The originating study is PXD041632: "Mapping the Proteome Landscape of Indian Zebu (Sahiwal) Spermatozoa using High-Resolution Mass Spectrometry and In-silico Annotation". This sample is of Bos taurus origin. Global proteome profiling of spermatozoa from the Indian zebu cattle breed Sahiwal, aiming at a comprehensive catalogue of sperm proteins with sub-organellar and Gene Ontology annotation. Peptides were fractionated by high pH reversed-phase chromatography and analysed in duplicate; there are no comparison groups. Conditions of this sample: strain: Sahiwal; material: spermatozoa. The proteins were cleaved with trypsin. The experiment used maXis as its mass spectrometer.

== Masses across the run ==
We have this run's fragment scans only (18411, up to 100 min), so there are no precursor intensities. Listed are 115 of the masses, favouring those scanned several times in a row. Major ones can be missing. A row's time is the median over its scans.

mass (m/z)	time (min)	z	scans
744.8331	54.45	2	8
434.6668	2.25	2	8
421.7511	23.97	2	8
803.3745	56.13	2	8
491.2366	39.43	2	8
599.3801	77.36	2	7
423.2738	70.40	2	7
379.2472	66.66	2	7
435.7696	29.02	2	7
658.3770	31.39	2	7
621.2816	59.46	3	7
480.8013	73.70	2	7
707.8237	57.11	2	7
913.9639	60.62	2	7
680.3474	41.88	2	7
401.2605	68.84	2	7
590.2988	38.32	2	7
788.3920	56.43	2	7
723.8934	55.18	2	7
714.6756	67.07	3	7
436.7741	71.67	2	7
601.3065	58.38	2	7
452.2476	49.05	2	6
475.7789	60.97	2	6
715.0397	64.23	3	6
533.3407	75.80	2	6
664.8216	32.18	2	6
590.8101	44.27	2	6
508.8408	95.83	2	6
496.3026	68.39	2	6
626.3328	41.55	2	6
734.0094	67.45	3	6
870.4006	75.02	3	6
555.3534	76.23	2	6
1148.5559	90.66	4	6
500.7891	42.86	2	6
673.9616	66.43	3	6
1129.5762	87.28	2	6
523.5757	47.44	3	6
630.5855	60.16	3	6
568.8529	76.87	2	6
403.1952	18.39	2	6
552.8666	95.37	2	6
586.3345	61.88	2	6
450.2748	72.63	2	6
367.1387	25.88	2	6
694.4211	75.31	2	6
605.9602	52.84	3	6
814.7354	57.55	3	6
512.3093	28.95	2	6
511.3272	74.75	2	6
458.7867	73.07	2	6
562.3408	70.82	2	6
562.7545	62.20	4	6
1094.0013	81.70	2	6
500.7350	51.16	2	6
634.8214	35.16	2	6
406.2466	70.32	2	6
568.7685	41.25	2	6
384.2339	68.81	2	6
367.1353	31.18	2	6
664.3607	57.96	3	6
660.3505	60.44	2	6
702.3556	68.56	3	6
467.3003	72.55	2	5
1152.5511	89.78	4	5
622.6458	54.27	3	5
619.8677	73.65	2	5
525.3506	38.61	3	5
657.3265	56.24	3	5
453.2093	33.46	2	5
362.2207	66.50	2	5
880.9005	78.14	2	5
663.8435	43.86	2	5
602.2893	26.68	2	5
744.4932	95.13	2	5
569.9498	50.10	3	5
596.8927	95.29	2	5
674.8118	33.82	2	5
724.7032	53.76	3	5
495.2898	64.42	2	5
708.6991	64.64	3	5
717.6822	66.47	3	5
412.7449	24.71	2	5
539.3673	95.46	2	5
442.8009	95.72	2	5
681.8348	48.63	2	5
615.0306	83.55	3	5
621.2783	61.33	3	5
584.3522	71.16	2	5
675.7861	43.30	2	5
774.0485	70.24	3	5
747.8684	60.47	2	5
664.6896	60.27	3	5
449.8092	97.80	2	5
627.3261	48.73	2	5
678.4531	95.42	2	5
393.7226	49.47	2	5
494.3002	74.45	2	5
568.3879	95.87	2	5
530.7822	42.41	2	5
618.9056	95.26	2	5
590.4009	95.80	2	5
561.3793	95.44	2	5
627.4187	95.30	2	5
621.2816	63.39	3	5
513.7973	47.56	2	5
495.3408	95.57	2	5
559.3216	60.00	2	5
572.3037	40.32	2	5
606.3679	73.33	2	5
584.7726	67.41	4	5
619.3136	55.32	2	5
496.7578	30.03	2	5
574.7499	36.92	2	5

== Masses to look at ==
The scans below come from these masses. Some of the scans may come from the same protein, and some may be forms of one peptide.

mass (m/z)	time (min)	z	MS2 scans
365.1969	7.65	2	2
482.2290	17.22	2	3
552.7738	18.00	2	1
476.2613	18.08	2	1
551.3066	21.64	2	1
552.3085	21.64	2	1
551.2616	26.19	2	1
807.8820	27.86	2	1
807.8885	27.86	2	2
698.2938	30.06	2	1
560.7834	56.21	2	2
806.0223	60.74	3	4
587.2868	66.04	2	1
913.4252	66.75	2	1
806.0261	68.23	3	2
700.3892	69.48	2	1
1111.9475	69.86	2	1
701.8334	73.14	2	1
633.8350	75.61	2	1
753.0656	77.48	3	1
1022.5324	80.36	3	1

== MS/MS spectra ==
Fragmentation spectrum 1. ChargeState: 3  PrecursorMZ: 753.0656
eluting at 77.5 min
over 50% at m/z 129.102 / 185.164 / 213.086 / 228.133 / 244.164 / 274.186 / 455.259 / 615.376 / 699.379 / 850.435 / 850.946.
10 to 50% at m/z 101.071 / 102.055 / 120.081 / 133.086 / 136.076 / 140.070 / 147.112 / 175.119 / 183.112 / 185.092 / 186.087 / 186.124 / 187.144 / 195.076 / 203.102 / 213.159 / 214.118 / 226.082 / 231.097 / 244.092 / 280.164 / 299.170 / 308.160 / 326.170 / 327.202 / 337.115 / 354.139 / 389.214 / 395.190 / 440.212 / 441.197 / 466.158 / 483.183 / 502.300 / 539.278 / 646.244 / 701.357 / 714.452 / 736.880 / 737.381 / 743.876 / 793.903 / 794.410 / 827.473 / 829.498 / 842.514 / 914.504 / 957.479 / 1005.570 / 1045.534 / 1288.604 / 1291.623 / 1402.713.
Marked peaks: Imm-Q 101.071; a1+ 102.055; Imm-F 120.081; y1-H2O+ 129.102; y1+ 147.112; a2+ 203.102; b2-H2O+ 213.086; y4++ 228.133; b2+ 231.097; y2+ 244.164; internal LNA 299.170; b3-H2O+ 326.170; internal LNV 327.202; b4-H2O+ 440.212; b4-NH3+ 441.197; y4+ 455.259; b5-H2O+ 539.278; y6+ 699.379; y12++ 701.357; y13++ 736.880; y13++ isotope 737.381; y14++ 793.903; y14++ isotope 794.410; y7+ 827.473; y15++ 850.435; y8+ 914.504; y9+ 1045.534
Candidate peptides:
1) ETLNVLNALDQMSKPFPNPK via the M+1 peak: 0.95
From: Fibronectin type III domain-containing protein 8 (FNDC8, Q2YDH8)

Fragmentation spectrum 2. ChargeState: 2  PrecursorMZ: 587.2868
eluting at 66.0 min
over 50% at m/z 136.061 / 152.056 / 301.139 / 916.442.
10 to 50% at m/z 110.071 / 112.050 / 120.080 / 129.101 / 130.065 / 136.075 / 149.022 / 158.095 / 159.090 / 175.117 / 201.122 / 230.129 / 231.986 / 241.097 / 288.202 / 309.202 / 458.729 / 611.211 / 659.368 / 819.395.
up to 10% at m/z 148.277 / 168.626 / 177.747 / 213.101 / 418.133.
Marked peaks: y1-NH3+ 158.095; Imm-W 159.090; y1+ 175.117; a2+ 230.129; y2+ 288.202; y7++ 458.729; y5+ 659.368; y6+ 819.395; y7+ 916.442
Candidate peptides:
1) WAPC(cam)ELELR: 0.95
From: Chromosome 22 C3orf84 homolog (C22H3orf84, F6RH53)

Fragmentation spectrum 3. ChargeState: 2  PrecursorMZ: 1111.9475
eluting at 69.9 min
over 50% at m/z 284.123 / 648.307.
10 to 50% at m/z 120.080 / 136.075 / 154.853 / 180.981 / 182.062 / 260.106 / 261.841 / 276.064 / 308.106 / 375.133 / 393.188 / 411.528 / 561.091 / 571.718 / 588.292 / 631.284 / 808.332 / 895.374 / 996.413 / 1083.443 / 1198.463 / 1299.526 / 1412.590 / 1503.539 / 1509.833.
Marked peaks: Imm-F 120.080; internal C(cam)V 260.106; b2+ 276.064; internal FC(cam) 308.106; b3+ 375.133; y3+ 393.188; y6-NH3+ 631.284; y6+ 648.307; y7+ 808.332; y8+ 895.374; y9+ 996.413; y10+ 1083.443; y11+ 1198.463; y12+ 1299.526; y13+ 1412.590
Candidate peptides:
1) DC(cam)VFC(cam)ELTDSTSC(cam)PGTSMR: 0.99
From: Sperm acrosome membrane-associated protein 4 (SPACA4, Q32PB3)

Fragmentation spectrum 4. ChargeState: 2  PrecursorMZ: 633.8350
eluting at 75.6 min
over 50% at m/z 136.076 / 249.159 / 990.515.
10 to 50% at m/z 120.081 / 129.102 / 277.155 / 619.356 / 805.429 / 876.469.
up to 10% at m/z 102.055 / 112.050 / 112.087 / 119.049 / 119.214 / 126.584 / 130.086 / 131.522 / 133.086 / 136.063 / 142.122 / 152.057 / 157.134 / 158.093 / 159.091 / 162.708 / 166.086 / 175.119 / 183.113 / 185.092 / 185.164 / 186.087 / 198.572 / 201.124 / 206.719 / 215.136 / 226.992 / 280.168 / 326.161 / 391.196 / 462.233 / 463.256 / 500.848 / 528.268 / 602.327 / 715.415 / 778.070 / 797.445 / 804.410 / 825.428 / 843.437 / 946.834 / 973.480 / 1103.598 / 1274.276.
Marked peaks: Imm-R-NH3 112.087; Imm-F 120.081; Imm-Y 136.076; internal NA-CO 158.093; Imm-W 159.091; y1+ 166.086; internal SL-H2O 183.113; internal PS 185.092; internal NA 186.087; internal SL 201.124; a2+ 249.159; b2+ 277.155; b3+ 391.196; b4+ 462.233; y4+ 463.256; internal NAWR 528.268; y5-NH3+ 602.327; y5+ 619.356; b6+ 804.410; y6+ 805.429; y7+ 876.469; y8-NH3+ 973.480; y8+ 990.515; y9+ 1103.598
Candidate peptides:
1) YLNAWRPSLF: 0.99
From: Tektin-5 (TEKT5, Q2YDI7)

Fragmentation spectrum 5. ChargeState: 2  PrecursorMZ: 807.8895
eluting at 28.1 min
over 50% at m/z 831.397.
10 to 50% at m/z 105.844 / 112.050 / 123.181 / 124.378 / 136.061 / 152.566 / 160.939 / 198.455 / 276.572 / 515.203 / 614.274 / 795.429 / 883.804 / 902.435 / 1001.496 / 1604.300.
Marked peaks: b5+ 515.203; b6+ 614.274; y8+ 831.397; y9+ 902.435; y10+ 1001.496
Candidate peptides:
1) AAEENVVAPPSVC(cam)SGK: 0.90
From: Calcium-binding tyrosine phosphorylation-regulated protein (CABYR, Q32L61)

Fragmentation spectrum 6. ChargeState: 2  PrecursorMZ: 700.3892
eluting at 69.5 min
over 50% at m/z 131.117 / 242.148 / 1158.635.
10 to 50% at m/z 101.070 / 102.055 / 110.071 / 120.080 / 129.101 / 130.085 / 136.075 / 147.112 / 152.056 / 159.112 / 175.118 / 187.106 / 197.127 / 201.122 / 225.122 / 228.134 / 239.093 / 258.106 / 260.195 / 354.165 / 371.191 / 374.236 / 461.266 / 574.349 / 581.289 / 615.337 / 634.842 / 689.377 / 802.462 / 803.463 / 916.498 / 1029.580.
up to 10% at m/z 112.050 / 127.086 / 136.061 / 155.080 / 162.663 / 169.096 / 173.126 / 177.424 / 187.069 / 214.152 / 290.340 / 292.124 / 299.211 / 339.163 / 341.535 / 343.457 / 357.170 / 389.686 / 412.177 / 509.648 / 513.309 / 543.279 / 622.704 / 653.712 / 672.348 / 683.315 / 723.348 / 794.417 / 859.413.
Marked peaks: Imm-Q 101.070; Imm-E 102.055; y1-H2O+ 129.101; y1-NH3+ 130.085; y1+ 147.112; internal IS-CO 173.126; internal IS 201.122; a2+ 214.152; b2-NH3+ 225.122; internal LN 228.134; b2+ 242.148; internal QE 258.106; y2+ 260.195; b3-NH3+ 354.165; b3+ 371.191; y3+ 374.236; y4+ 461.266; y5+ 574.349; b5-NH3+ 581.289; y11-H2O++ 634.842; y6-NH3+ 672.348; y6+ 689.377; y7+ 802.462; y8+ 916.498; y9+ 1029.580; y10+ 1158.635
Candidate peptides:
1) LQELNIDISNIK: 0.99
From: glycerol kinase (GK2, F1MSV5)

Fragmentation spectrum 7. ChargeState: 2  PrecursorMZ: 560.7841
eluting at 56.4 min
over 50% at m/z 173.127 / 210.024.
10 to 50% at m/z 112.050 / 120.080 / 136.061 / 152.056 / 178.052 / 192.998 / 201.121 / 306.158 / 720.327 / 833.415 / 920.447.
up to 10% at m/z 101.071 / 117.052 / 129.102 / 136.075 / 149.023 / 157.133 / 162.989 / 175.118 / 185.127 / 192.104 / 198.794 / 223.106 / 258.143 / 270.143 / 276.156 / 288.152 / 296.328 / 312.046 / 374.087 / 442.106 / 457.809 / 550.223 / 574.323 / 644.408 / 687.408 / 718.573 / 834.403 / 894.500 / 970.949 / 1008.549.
Marked peaks: a2+ 173.127; y1+ 175.118; b2+ 201.121; internal SLG 258.143; b3-H2O+ 270.143; b3+ 288.152; y2+ 306.158; y4+ 550.223; y6+ 720.327; y7+ 833.415; y8+ 920.447
Candidate peptides:
1) TVSLGLEDMR: 0.99
From: Fibronectin type III domain-containing protein 8 (FNDC8, Q2YDH8)

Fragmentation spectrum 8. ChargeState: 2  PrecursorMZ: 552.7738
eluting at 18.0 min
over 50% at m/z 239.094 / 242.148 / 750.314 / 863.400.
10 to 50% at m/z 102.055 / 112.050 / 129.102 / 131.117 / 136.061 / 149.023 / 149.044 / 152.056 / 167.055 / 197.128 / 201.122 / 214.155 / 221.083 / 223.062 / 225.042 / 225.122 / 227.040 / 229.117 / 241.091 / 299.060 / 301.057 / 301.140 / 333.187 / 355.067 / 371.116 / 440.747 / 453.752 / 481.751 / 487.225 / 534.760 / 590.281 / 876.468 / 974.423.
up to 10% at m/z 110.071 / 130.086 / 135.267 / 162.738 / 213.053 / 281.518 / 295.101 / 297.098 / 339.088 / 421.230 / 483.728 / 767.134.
Marked peaks: Imm-E 102.055; a2+ 214.155; b2-NH3+ 225.122; b2+ 242.148; y3+ 333.187; y9-H2O++ 487.225; y6+ 590.281; y7+ 750.314; y8+ 863.400; y9-NH3+ 974.423
Candidate peptides:
1) LQLC(cam)GAEASR: 0.90
From: Tektin-5 (TEKT5, Q2YDI7)

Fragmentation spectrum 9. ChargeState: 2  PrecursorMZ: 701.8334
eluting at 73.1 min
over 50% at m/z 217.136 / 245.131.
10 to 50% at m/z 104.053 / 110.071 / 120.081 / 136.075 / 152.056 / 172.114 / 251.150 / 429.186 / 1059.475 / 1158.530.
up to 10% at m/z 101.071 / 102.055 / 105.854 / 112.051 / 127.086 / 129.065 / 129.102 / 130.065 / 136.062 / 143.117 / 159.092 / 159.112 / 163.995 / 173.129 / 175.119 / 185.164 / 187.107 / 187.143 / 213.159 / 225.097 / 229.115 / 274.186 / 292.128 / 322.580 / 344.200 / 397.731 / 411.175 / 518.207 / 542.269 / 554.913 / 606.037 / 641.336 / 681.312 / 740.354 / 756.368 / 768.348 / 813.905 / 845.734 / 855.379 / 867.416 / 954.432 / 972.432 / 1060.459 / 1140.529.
Marked peaks: Imm-E 102.055; Imm-M 104.053; Imm-H 110.071; Imm-W 159.092; internal VS-CO 159.112; internal LV-CO 185.164; internal VS 187.107; internal LV 213.159; a2+ 217.136; internal HS 225.097; b2+ 245.131; internal LH 251.150; y2+ 292.128; b3+ 344.200; y3-H2O+ 411.175; y3+ 429.186; y4+ 542.269; y5+ 641.336; y6+ 756.368; y8-H2O+ 954.432; y8+ 972.432; y9+ 1059.475; y10-H2O+ 1140.529; y10+ 1158.530
Candidate peptides:
1) MLVSSEDVLHSW: 0.99
From: Cytochrome c oxidase subunit 2 (MT-CO2, P68530)

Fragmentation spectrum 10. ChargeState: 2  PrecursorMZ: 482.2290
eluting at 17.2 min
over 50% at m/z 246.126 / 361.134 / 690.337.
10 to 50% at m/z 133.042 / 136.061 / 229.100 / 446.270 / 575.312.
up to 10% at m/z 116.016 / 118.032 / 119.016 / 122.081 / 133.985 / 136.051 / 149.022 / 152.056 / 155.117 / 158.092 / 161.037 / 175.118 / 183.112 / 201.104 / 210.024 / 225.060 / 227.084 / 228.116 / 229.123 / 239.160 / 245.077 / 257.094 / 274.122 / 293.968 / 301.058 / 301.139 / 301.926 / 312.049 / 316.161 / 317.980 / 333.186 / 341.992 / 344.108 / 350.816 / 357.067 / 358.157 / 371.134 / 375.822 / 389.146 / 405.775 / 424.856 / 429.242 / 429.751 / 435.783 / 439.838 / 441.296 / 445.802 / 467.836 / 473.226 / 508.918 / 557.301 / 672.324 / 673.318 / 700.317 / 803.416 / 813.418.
Marked peaks: a1+ 133.042; y1-NH3+ 158.092; y1+ 175.118; internal DE 245.077; a2+ 246.126; b2+ 274.122; y3-NH3+ 316.161; y3+ 333.186; internal IDE 358.157; b3-H2O+ 371.134; b3+ 389.146; y4-NH3+ 429.242; y4+ 446.270; p-H2O++ 473.226; y5-H2O+ 557.301; y5+ 575.312; y6-H2O+ 672.324; y6+ 690.337; y7+ 803.416
Candidate peptides:
1) C(cam)IDELSAR: 0.99
From: Outer dense fiber protein 1 (ODF1, Q29438)

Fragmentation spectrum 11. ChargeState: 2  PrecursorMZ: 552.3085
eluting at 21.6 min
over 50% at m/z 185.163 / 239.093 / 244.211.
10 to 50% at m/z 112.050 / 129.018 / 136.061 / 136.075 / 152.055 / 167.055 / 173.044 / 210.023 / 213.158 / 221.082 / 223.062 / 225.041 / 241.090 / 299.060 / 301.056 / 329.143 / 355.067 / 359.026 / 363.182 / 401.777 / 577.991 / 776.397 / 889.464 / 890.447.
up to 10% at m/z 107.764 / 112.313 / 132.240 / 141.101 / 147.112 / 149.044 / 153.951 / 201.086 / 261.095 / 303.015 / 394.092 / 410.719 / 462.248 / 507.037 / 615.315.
Marked peaks: y1+ 147.112; a2+ 185.163; b2+ 213.158; y3+ 363.182; y4+ 462.248; y8+ 889.464
Candidate peptides:
1) LVAEQVVSEK via the M+2 peak: 0.20
2) LVAEQ(deam)VVSEK via the M+1 peak: 0.20
From: Calcium-binding tyrosine phosphorylation-regulated protein (CABYR, Q32L61), if the peptide is right

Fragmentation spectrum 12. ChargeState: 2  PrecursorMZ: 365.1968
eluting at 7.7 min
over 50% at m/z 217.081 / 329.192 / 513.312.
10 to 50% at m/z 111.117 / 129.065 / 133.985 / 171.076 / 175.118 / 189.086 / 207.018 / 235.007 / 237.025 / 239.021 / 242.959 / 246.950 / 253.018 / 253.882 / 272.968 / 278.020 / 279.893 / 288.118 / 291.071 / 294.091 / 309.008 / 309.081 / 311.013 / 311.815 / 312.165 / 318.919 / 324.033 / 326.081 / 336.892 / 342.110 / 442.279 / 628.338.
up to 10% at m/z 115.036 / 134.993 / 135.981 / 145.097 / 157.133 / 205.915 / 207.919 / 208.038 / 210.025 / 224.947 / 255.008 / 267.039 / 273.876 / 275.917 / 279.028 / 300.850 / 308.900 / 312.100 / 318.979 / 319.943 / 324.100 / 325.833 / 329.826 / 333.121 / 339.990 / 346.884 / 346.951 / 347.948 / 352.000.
Marked peaks: y1+ 175.118; a2+ 189.086; b2+ 217.081; b3+ 288.118; y3-NH3+ 312.165; y3+ 329.192; y4+ 442.279; y5+ 513.312; y6+ 628.338
Candidate peptides:
1) TDAIPGR: 0.98
From: Cytochrome c oxidase subunit 2 (MT-CO2, P68530)

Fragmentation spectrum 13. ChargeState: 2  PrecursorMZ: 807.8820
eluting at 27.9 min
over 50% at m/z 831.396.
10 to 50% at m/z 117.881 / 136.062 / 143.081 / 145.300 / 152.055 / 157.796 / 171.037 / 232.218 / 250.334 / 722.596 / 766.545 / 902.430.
Marked peaks: b2+ 143.081; y8+ 831.396; y9+ 902.430
Candidate peptides:
1) AAEENVVAPPSVC(cam)SGK: 0.60
From: Calcium-binding tyrosine phosphorylation-regulated protein (CABYR, Q32L61), if the peptide is right

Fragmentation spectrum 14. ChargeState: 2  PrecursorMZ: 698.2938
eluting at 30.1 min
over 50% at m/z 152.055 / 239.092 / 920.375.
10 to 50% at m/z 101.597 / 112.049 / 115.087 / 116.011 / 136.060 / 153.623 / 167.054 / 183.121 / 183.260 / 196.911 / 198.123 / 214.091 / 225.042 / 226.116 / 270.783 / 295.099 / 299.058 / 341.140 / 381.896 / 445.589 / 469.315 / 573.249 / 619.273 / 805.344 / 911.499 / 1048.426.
Marked peaks: internal PQD 341.140; y9++ 573.249; y5+ 619.273; y6+ 805.344; y7+ 920.375; y8+ 1048.426
Candidate peptides:
1) YSPQDWDQSNR: 0.99
From: Tektin-5 (TEKT5, Q2YDI7)

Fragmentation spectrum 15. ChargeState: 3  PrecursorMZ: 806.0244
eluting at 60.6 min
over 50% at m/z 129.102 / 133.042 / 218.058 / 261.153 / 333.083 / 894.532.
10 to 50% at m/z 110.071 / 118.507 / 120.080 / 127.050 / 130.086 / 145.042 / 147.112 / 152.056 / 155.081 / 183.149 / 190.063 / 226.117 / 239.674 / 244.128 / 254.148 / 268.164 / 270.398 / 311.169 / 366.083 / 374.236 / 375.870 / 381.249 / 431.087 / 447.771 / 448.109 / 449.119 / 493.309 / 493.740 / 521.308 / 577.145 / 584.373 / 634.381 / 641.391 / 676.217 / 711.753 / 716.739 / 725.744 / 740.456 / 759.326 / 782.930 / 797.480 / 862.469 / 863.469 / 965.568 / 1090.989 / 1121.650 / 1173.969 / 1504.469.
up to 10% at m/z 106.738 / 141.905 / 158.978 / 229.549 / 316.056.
Marked peaks: Imm-H 110.071; Imm-F 120.080; y1-H2O+ 129.102; y1-NH3+ 130.086; a1+ 133.042; y1+ 147.112; internal PG 155.081; a2+ 190.063; b2+ 218.058; internal APG 226.117; y2-NH3+ 244.128; internal PGV 254.148; y2+ 261.153; internal VAP 268.164; internal PGVG 311.169; b3+ 333.083; y3+ 374.236; y9++ 447.771; b4+ 448.109; b5+ 577.145; y5+ 584.373; y6+ 641.391; b12++ 676.217; b13-H2O++ 716.739; b13++ 725.744; y7+ 740.456; y8+ 797.480; y9+ 894.532; y10+ 965.568; y21-NH3++ 1090.989; y12+ 1121.650
Candidate peptides:
1) C(cam)GDDEDC(cam)FTGHGVAPGVGPIINK via the M+1 peak: 0.99
From: Sperm acrosome membrane-associated protein 4 (SPACA4, Q32PB3)

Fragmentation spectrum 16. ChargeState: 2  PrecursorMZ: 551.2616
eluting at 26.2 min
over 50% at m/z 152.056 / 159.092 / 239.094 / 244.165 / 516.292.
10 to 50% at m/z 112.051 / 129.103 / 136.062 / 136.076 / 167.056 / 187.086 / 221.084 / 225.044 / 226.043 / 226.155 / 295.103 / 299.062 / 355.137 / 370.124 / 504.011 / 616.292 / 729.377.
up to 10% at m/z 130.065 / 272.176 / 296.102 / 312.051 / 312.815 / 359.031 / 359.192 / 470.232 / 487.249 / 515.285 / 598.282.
Marked peaks: y1-H2O+ 129.103; Imm-W 159.092; y2-H2O+ 226.155; y2+ 244.165; b3-H2O+ 355.137; y3+ 359.192; y4+ 487.249; y5-H2O+ 598.282; y5+ 616.292; y6+ 729.377
Candidate peptides:
1) EGWIEQDPK: 0.99
From: glycerol kinase (GK2, F1MSV5)

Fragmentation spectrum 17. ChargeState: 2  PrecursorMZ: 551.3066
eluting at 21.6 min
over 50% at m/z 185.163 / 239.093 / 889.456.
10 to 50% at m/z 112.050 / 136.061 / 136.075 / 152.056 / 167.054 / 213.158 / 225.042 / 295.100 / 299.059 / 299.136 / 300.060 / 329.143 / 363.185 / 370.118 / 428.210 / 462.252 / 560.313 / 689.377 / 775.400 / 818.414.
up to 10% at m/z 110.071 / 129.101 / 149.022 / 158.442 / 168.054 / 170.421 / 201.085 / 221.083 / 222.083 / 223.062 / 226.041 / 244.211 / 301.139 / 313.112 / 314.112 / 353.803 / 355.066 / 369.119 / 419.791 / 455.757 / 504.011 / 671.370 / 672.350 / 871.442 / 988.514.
Marked peaks: y1-H2O+ 129.101; a2+ 185.163; b2+ 213.158; internal AEQ 329.143; y3+ 363.185; internal VAEQ 428.210; y4+ 462.252; y6-H2O+ 671.370; y6-NH3+ 672.350; y6+ 689.377; y7+ 818.414; y8-H2O+ 871.442; y8+ 889.456; y9+ 988.514
Candidate peptides:
1) LVAEQVVSEK: 0.99
From: Calcium-binding tyrosine phosphorylation-regulated protein (CABYR, Q32L61)

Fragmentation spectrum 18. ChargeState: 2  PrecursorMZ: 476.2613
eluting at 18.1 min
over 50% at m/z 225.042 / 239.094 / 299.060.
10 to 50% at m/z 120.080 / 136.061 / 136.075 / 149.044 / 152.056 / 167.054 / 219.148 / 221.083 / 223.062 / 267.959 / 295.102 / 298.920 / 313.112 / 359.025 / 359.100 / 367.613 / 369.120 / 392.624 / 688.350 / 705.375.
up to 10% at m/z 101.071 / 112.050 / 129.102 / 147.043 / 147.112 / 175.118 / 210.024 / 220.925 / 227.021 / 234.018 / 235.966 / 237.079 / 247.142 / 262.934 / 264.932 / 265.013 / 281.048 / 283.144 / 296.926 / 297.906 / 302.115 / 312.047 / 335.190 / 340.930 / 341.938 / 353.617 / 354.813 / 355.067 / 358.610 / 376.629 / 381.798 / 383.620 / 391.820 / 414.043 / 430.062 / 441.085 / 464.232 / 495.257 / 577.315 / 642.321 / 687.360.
Marked peaks: Imm-Q 101.071; Imm-F 120.080; y1-H2O+ 129.102; y1+ 147.112; a2+ 219.148; b2+ 247.142; y3+ 335.190; y4+ 464.232; y5+ 577.315; y6-H2O+ 687.360; y6-NH3+ 688.350; y6+ 705.375
Candidate peptides:
1) FVQLESTK: 0.90
From: Calcium-binding tyrosine phosphorylation-regulated protein (CABYR, Q32L61)

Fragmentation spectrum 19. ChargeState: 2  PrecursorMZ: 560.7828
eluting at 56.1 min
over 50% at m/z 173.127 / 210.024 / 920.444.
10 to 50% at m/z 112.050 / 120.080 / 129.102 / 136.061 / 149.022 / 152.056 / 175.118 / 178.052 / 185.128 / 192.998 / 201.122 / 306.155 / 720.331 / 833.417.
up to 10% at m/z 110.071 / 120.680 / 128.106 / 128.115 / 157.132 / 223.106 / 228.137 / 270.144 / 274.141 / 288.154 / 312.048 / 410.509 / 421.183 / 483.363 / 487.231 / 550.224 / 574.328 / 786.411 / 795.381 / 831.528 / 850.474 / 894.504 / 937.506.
The same precursor as scan 7 and at about the same time. The peaks in common include scan 7's b2+, b3+, y1+, y2+, y4+, y6+, y7+ and y8+.
Marked peaks: a2+ 173.127; y1+ 175.118; b2+ 201.122; b3-H2O+ 270.144; b3+ 288.154; y2+ 306.155; y3+ 421.183; y4+ 550.224; y6+ 720.331; y7+ 833.417; y8+ 920.444
Candidate peptides:
1) TVSLGLEDMR: 0.99
From: Fibronectin type III domain-containing protein 8 (FNDC8, Q2YDH8)

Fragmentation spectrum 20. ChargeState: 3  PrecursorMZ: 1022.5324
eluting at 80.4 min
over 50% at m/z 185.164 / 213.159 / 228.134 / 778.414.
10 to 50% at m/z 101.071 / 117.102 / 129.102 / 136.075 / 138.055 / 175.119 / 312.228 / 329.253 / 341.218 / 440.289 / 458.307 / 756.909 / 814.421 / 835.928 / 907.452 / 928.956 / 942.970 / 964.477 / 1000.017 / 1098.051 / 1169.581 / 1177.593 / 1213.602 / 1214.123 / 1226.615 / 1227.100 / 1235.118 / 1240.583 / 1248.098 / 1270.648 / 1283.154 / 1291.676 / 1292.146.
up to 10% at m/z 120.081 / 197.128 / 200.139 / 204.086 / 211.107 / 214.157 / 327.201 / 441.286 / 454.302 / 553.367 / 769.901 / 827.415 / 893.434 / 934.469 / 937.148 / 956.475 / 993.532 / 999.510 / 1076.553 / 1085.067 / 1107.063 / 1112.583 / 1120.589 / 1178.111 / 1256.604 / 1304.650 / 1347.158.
Marked peaks: Imm-F 120.081; y1-H2O+ 129.102; a2+ 185.164; b2+ 213.159; b3+ 327.201; internal LNL 341.218; b4+ 440.289; y9-NH3+ 1177.593; y20++ 1214.123; y22-NH3++ 1304.650
Candidate peptides:
1) VLNLPTDLFNSVMNVGRFTEEIEWLK via the M+1 peak: 0.55
From: Ropporin-1 (ROPN1, Q3T064), if the peptide is right

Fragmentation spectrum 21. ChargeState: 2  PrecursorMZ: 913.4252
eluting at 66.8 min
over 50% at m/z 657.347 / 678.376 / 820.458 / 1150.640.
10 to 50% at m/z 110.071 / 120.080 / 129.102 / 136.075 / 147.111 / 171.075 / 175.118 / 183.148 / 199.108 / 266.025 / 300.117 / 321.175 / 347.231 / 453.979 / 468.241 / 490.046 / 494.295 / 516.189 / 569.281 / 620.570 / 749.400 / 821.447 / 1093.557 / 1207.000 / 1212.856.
Marked peaks: Imm-F 120.080; y1-H2O+ 129.102; y1+ 147.111; b2-H2O+ 171.075; y3+ 321.175; y4+ 468.241; b5-H2O+ 516.189; y6+ 678.376; y8+ 820.458
Candidate peptides:
1) STDTEEDNIAAPLFSSK via the M+1 peak: 0.85
From: Calcium-binding tyrosine phosphorylation-regulated protein (CABYR, Q32L61)

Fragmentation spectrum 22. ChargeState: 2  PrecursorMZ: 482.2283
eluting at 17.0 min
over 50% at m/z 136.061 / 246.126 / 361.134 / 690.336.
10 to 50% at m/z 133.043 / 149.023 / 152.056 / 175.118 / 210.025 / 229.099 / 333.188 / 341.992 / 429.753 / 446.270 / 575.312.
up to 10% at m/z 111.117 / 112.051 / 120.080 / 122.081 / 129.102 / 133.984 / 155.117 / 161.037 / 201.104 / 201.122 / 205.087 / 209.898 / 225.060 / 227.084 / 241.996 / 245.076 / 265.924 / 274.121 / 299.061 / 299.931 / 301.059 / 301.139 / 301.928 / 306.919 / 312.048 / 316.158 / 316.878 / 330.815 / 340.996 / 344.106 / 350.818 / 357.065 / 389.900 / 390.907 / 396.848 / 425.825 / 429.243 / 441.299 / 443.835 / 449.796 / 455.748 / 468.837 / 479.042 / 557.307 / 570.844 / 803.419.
Same precursor as scan 10 and at about the same time. Recurring here: scan 10's b2+, y1+, y3+, y4+, y5+, y6+ and y7+.
Marked peaks: a1+ 133.043; y1+ 175.118; internal LS 201.122; internal DE 245.076; a2+ 246.126; b2+ 274.121; y3-NH3+ 316.158; y3+ 333.188; y4-NH3+ 429.243; y4+ 446.270; y5-H2O+ 557.307; y5+ 575.312; y6+ 690.336; y7+ 803.419
Candidate peptides:
1) C(cam)IDELSAR: 0.99
From: Outer dense fiber protein 1 (ODF1, Q29438)

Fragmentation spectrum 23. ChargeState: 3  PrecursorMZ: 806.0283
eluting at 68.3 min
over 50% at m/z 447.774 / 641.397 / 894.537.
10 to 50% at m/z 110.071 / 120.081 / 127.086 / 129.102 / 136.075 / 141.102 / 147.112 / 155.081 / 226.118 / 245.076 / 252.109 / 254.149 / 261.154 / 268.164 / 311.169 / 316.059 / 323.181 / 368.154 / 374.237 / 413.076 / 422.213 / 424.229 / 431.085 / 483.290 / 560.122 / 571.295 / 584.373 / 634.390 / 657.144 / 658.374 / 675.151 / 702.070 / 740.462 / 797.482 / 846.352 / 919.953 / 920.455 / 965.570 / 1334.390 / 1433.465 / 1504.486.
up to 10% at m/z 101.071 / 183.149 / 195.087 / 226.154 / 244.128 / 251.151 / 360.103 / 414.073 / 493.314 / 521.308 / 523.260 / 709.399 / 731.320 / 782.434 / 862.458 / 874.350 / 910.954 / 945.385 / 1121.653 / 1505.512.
Marked peaks: Imm-H 110.071; Imm-F 120.081; internal PG-CO 127.086; y1-H2O+ 129.102; y1+ 147.112; internal PG 155.081; internal GH 195.087; internal APG 226.118; y2-NH3+ 244.128; internal DE 245.076; internal GHG 252.109; internal PGV 254.149; y2+ 261.154; internal VAP 268.164; internal PGVG 311.169; internal DDE 360.103; y3+ 374.237; y9++ 447.774; y10++ 483.290; internal PGVGPI 521.308; y5+ 584.373; y6+ 641.397; y14++ 658.374; y7+ 740.462; y16++ 782.434; y8+ 797.482; y17++ 862.458; y9+ 894.537; y18-H2O++ 910.954; y18++ 919.953; y18++ isotope 920.455; y10+ 965.570; y12+ 1121.653
Candidate peptides:
1) C(cam)GDDEDC(cam)FTGHGVAPGVGPIINK via the M+1 peak: 0.99
From: Sperm acrosome membrane-associated protein 4 (SPACA4, Q32PB3)

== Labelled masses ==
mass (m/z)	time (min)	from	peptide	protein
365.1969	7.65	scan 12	TDAIPGR	MT-CO2
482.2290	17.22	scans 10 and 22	C(cam)IDELSAR	ODF1
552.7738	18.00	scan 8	LQLC(cam)GAEASR	TEKT5
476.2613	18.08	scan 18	FVQLESTK	CABYR
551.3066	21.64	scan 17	LVAEQVVSEK	CABYR
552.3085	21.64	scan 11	LVAEQVVSEK via the M+2 peak (only a guess)	CABYR, if the peptide is right
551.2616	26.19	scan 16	EGWIEQDPK	GK2
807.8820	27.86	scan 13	AAEENVVAPPSVC(cam)SGK (uncertain)	CABYR, if the peptide is right
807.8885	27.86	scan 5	AAEENVVAPPSVC(cam)SGK	CABYR
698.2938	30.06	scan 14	YSPQDWDQSNR	TEKT5
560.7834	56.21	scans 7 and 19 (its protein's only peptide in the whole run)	TVSLGLEDMR	FNDC8 (rests on one peptide)
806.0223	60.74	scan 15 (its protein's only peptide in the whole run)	C(cam)GDDEDC(cam)FTGHGVAPGVGPIINK via the M+1 peak	SPACA4 (rests on one peptide)
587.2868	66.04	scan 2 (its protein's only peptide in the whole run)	WAPC(cam)ELELR	C22H3orf84 (rests on one peptide)
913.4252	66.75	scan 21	STDTEEDNIAAPLFSSK via the M+1 peak	CABYR
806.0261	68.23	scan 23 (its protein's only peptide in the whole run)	C(cam)GDDEDC(cam)FTGHGVAPGVGPIINK via the M+1 peak	SPACA4 (rests on one peptide)
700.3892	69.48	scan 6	LQELNIDISNIK	GK2
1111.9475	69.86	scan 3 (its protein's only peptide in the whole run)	DC(cam)VFC(cam)ELTDSTSC(cam)PGTSMR	SPACA4 (rests on one peptide)
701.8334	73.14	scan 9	MLVSSEDVLHSW	MT-CO2
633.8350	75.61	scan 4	YLNAWRPSLF	TEKT5
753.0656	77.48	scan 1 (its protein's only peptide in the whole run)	ETLNVLNALDQMSKPFPNPK via the M+1 peak	FNDC8 (rests on one peptide)
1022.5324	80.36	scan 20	VLNLPTDLFNSVMNVGRFTEEIEWLK via the M+1 peak (uncertain)	ROPN1, if the peptide is right

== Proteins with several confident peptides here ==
- Scans 1, 7 and 19: 2 peptides of Fibronectin type III domain-containing protein 8 (FNDC8, Q2YDH8). These scans cover residues 20-39 and 301-310 of its 321 residues.
- Scans 3, 15 and 23: 2 peptides of Sperm acrosome membrane-associated protein 4 (SPACA4, Q32PB3). These scans cover residues 22-63 of its 126 residues.
- Scans 4, 8 and 14: 3 peptides of Tektin-5 (TEKT5, Q2YDI7). These scans cover residues 47-56 and 93-113 of its 489 residues.
- Scans 5, 17, 18 and 21: 4 peptides of Calcium-binding tyrosine phosphorylation-regulated protein (CABYR, Q32L61). These scans cover residues 103-119, 217-242 and 357-364 of its 454 residues. Scans 11 and 13 may belong here too.
- Scans 6 and 16: 2 peptides of glycerol kinase (GK2, F1MSV5). These scans cover residues 50-58 and 75-86 of its 554 residues.
- Scans 9 and 12: 2 peptides of Cytochrome c oxidase subunit 2 (MT-CO2, P68530). These scans cover residues 152-163 and 172-178 of its 227 residues.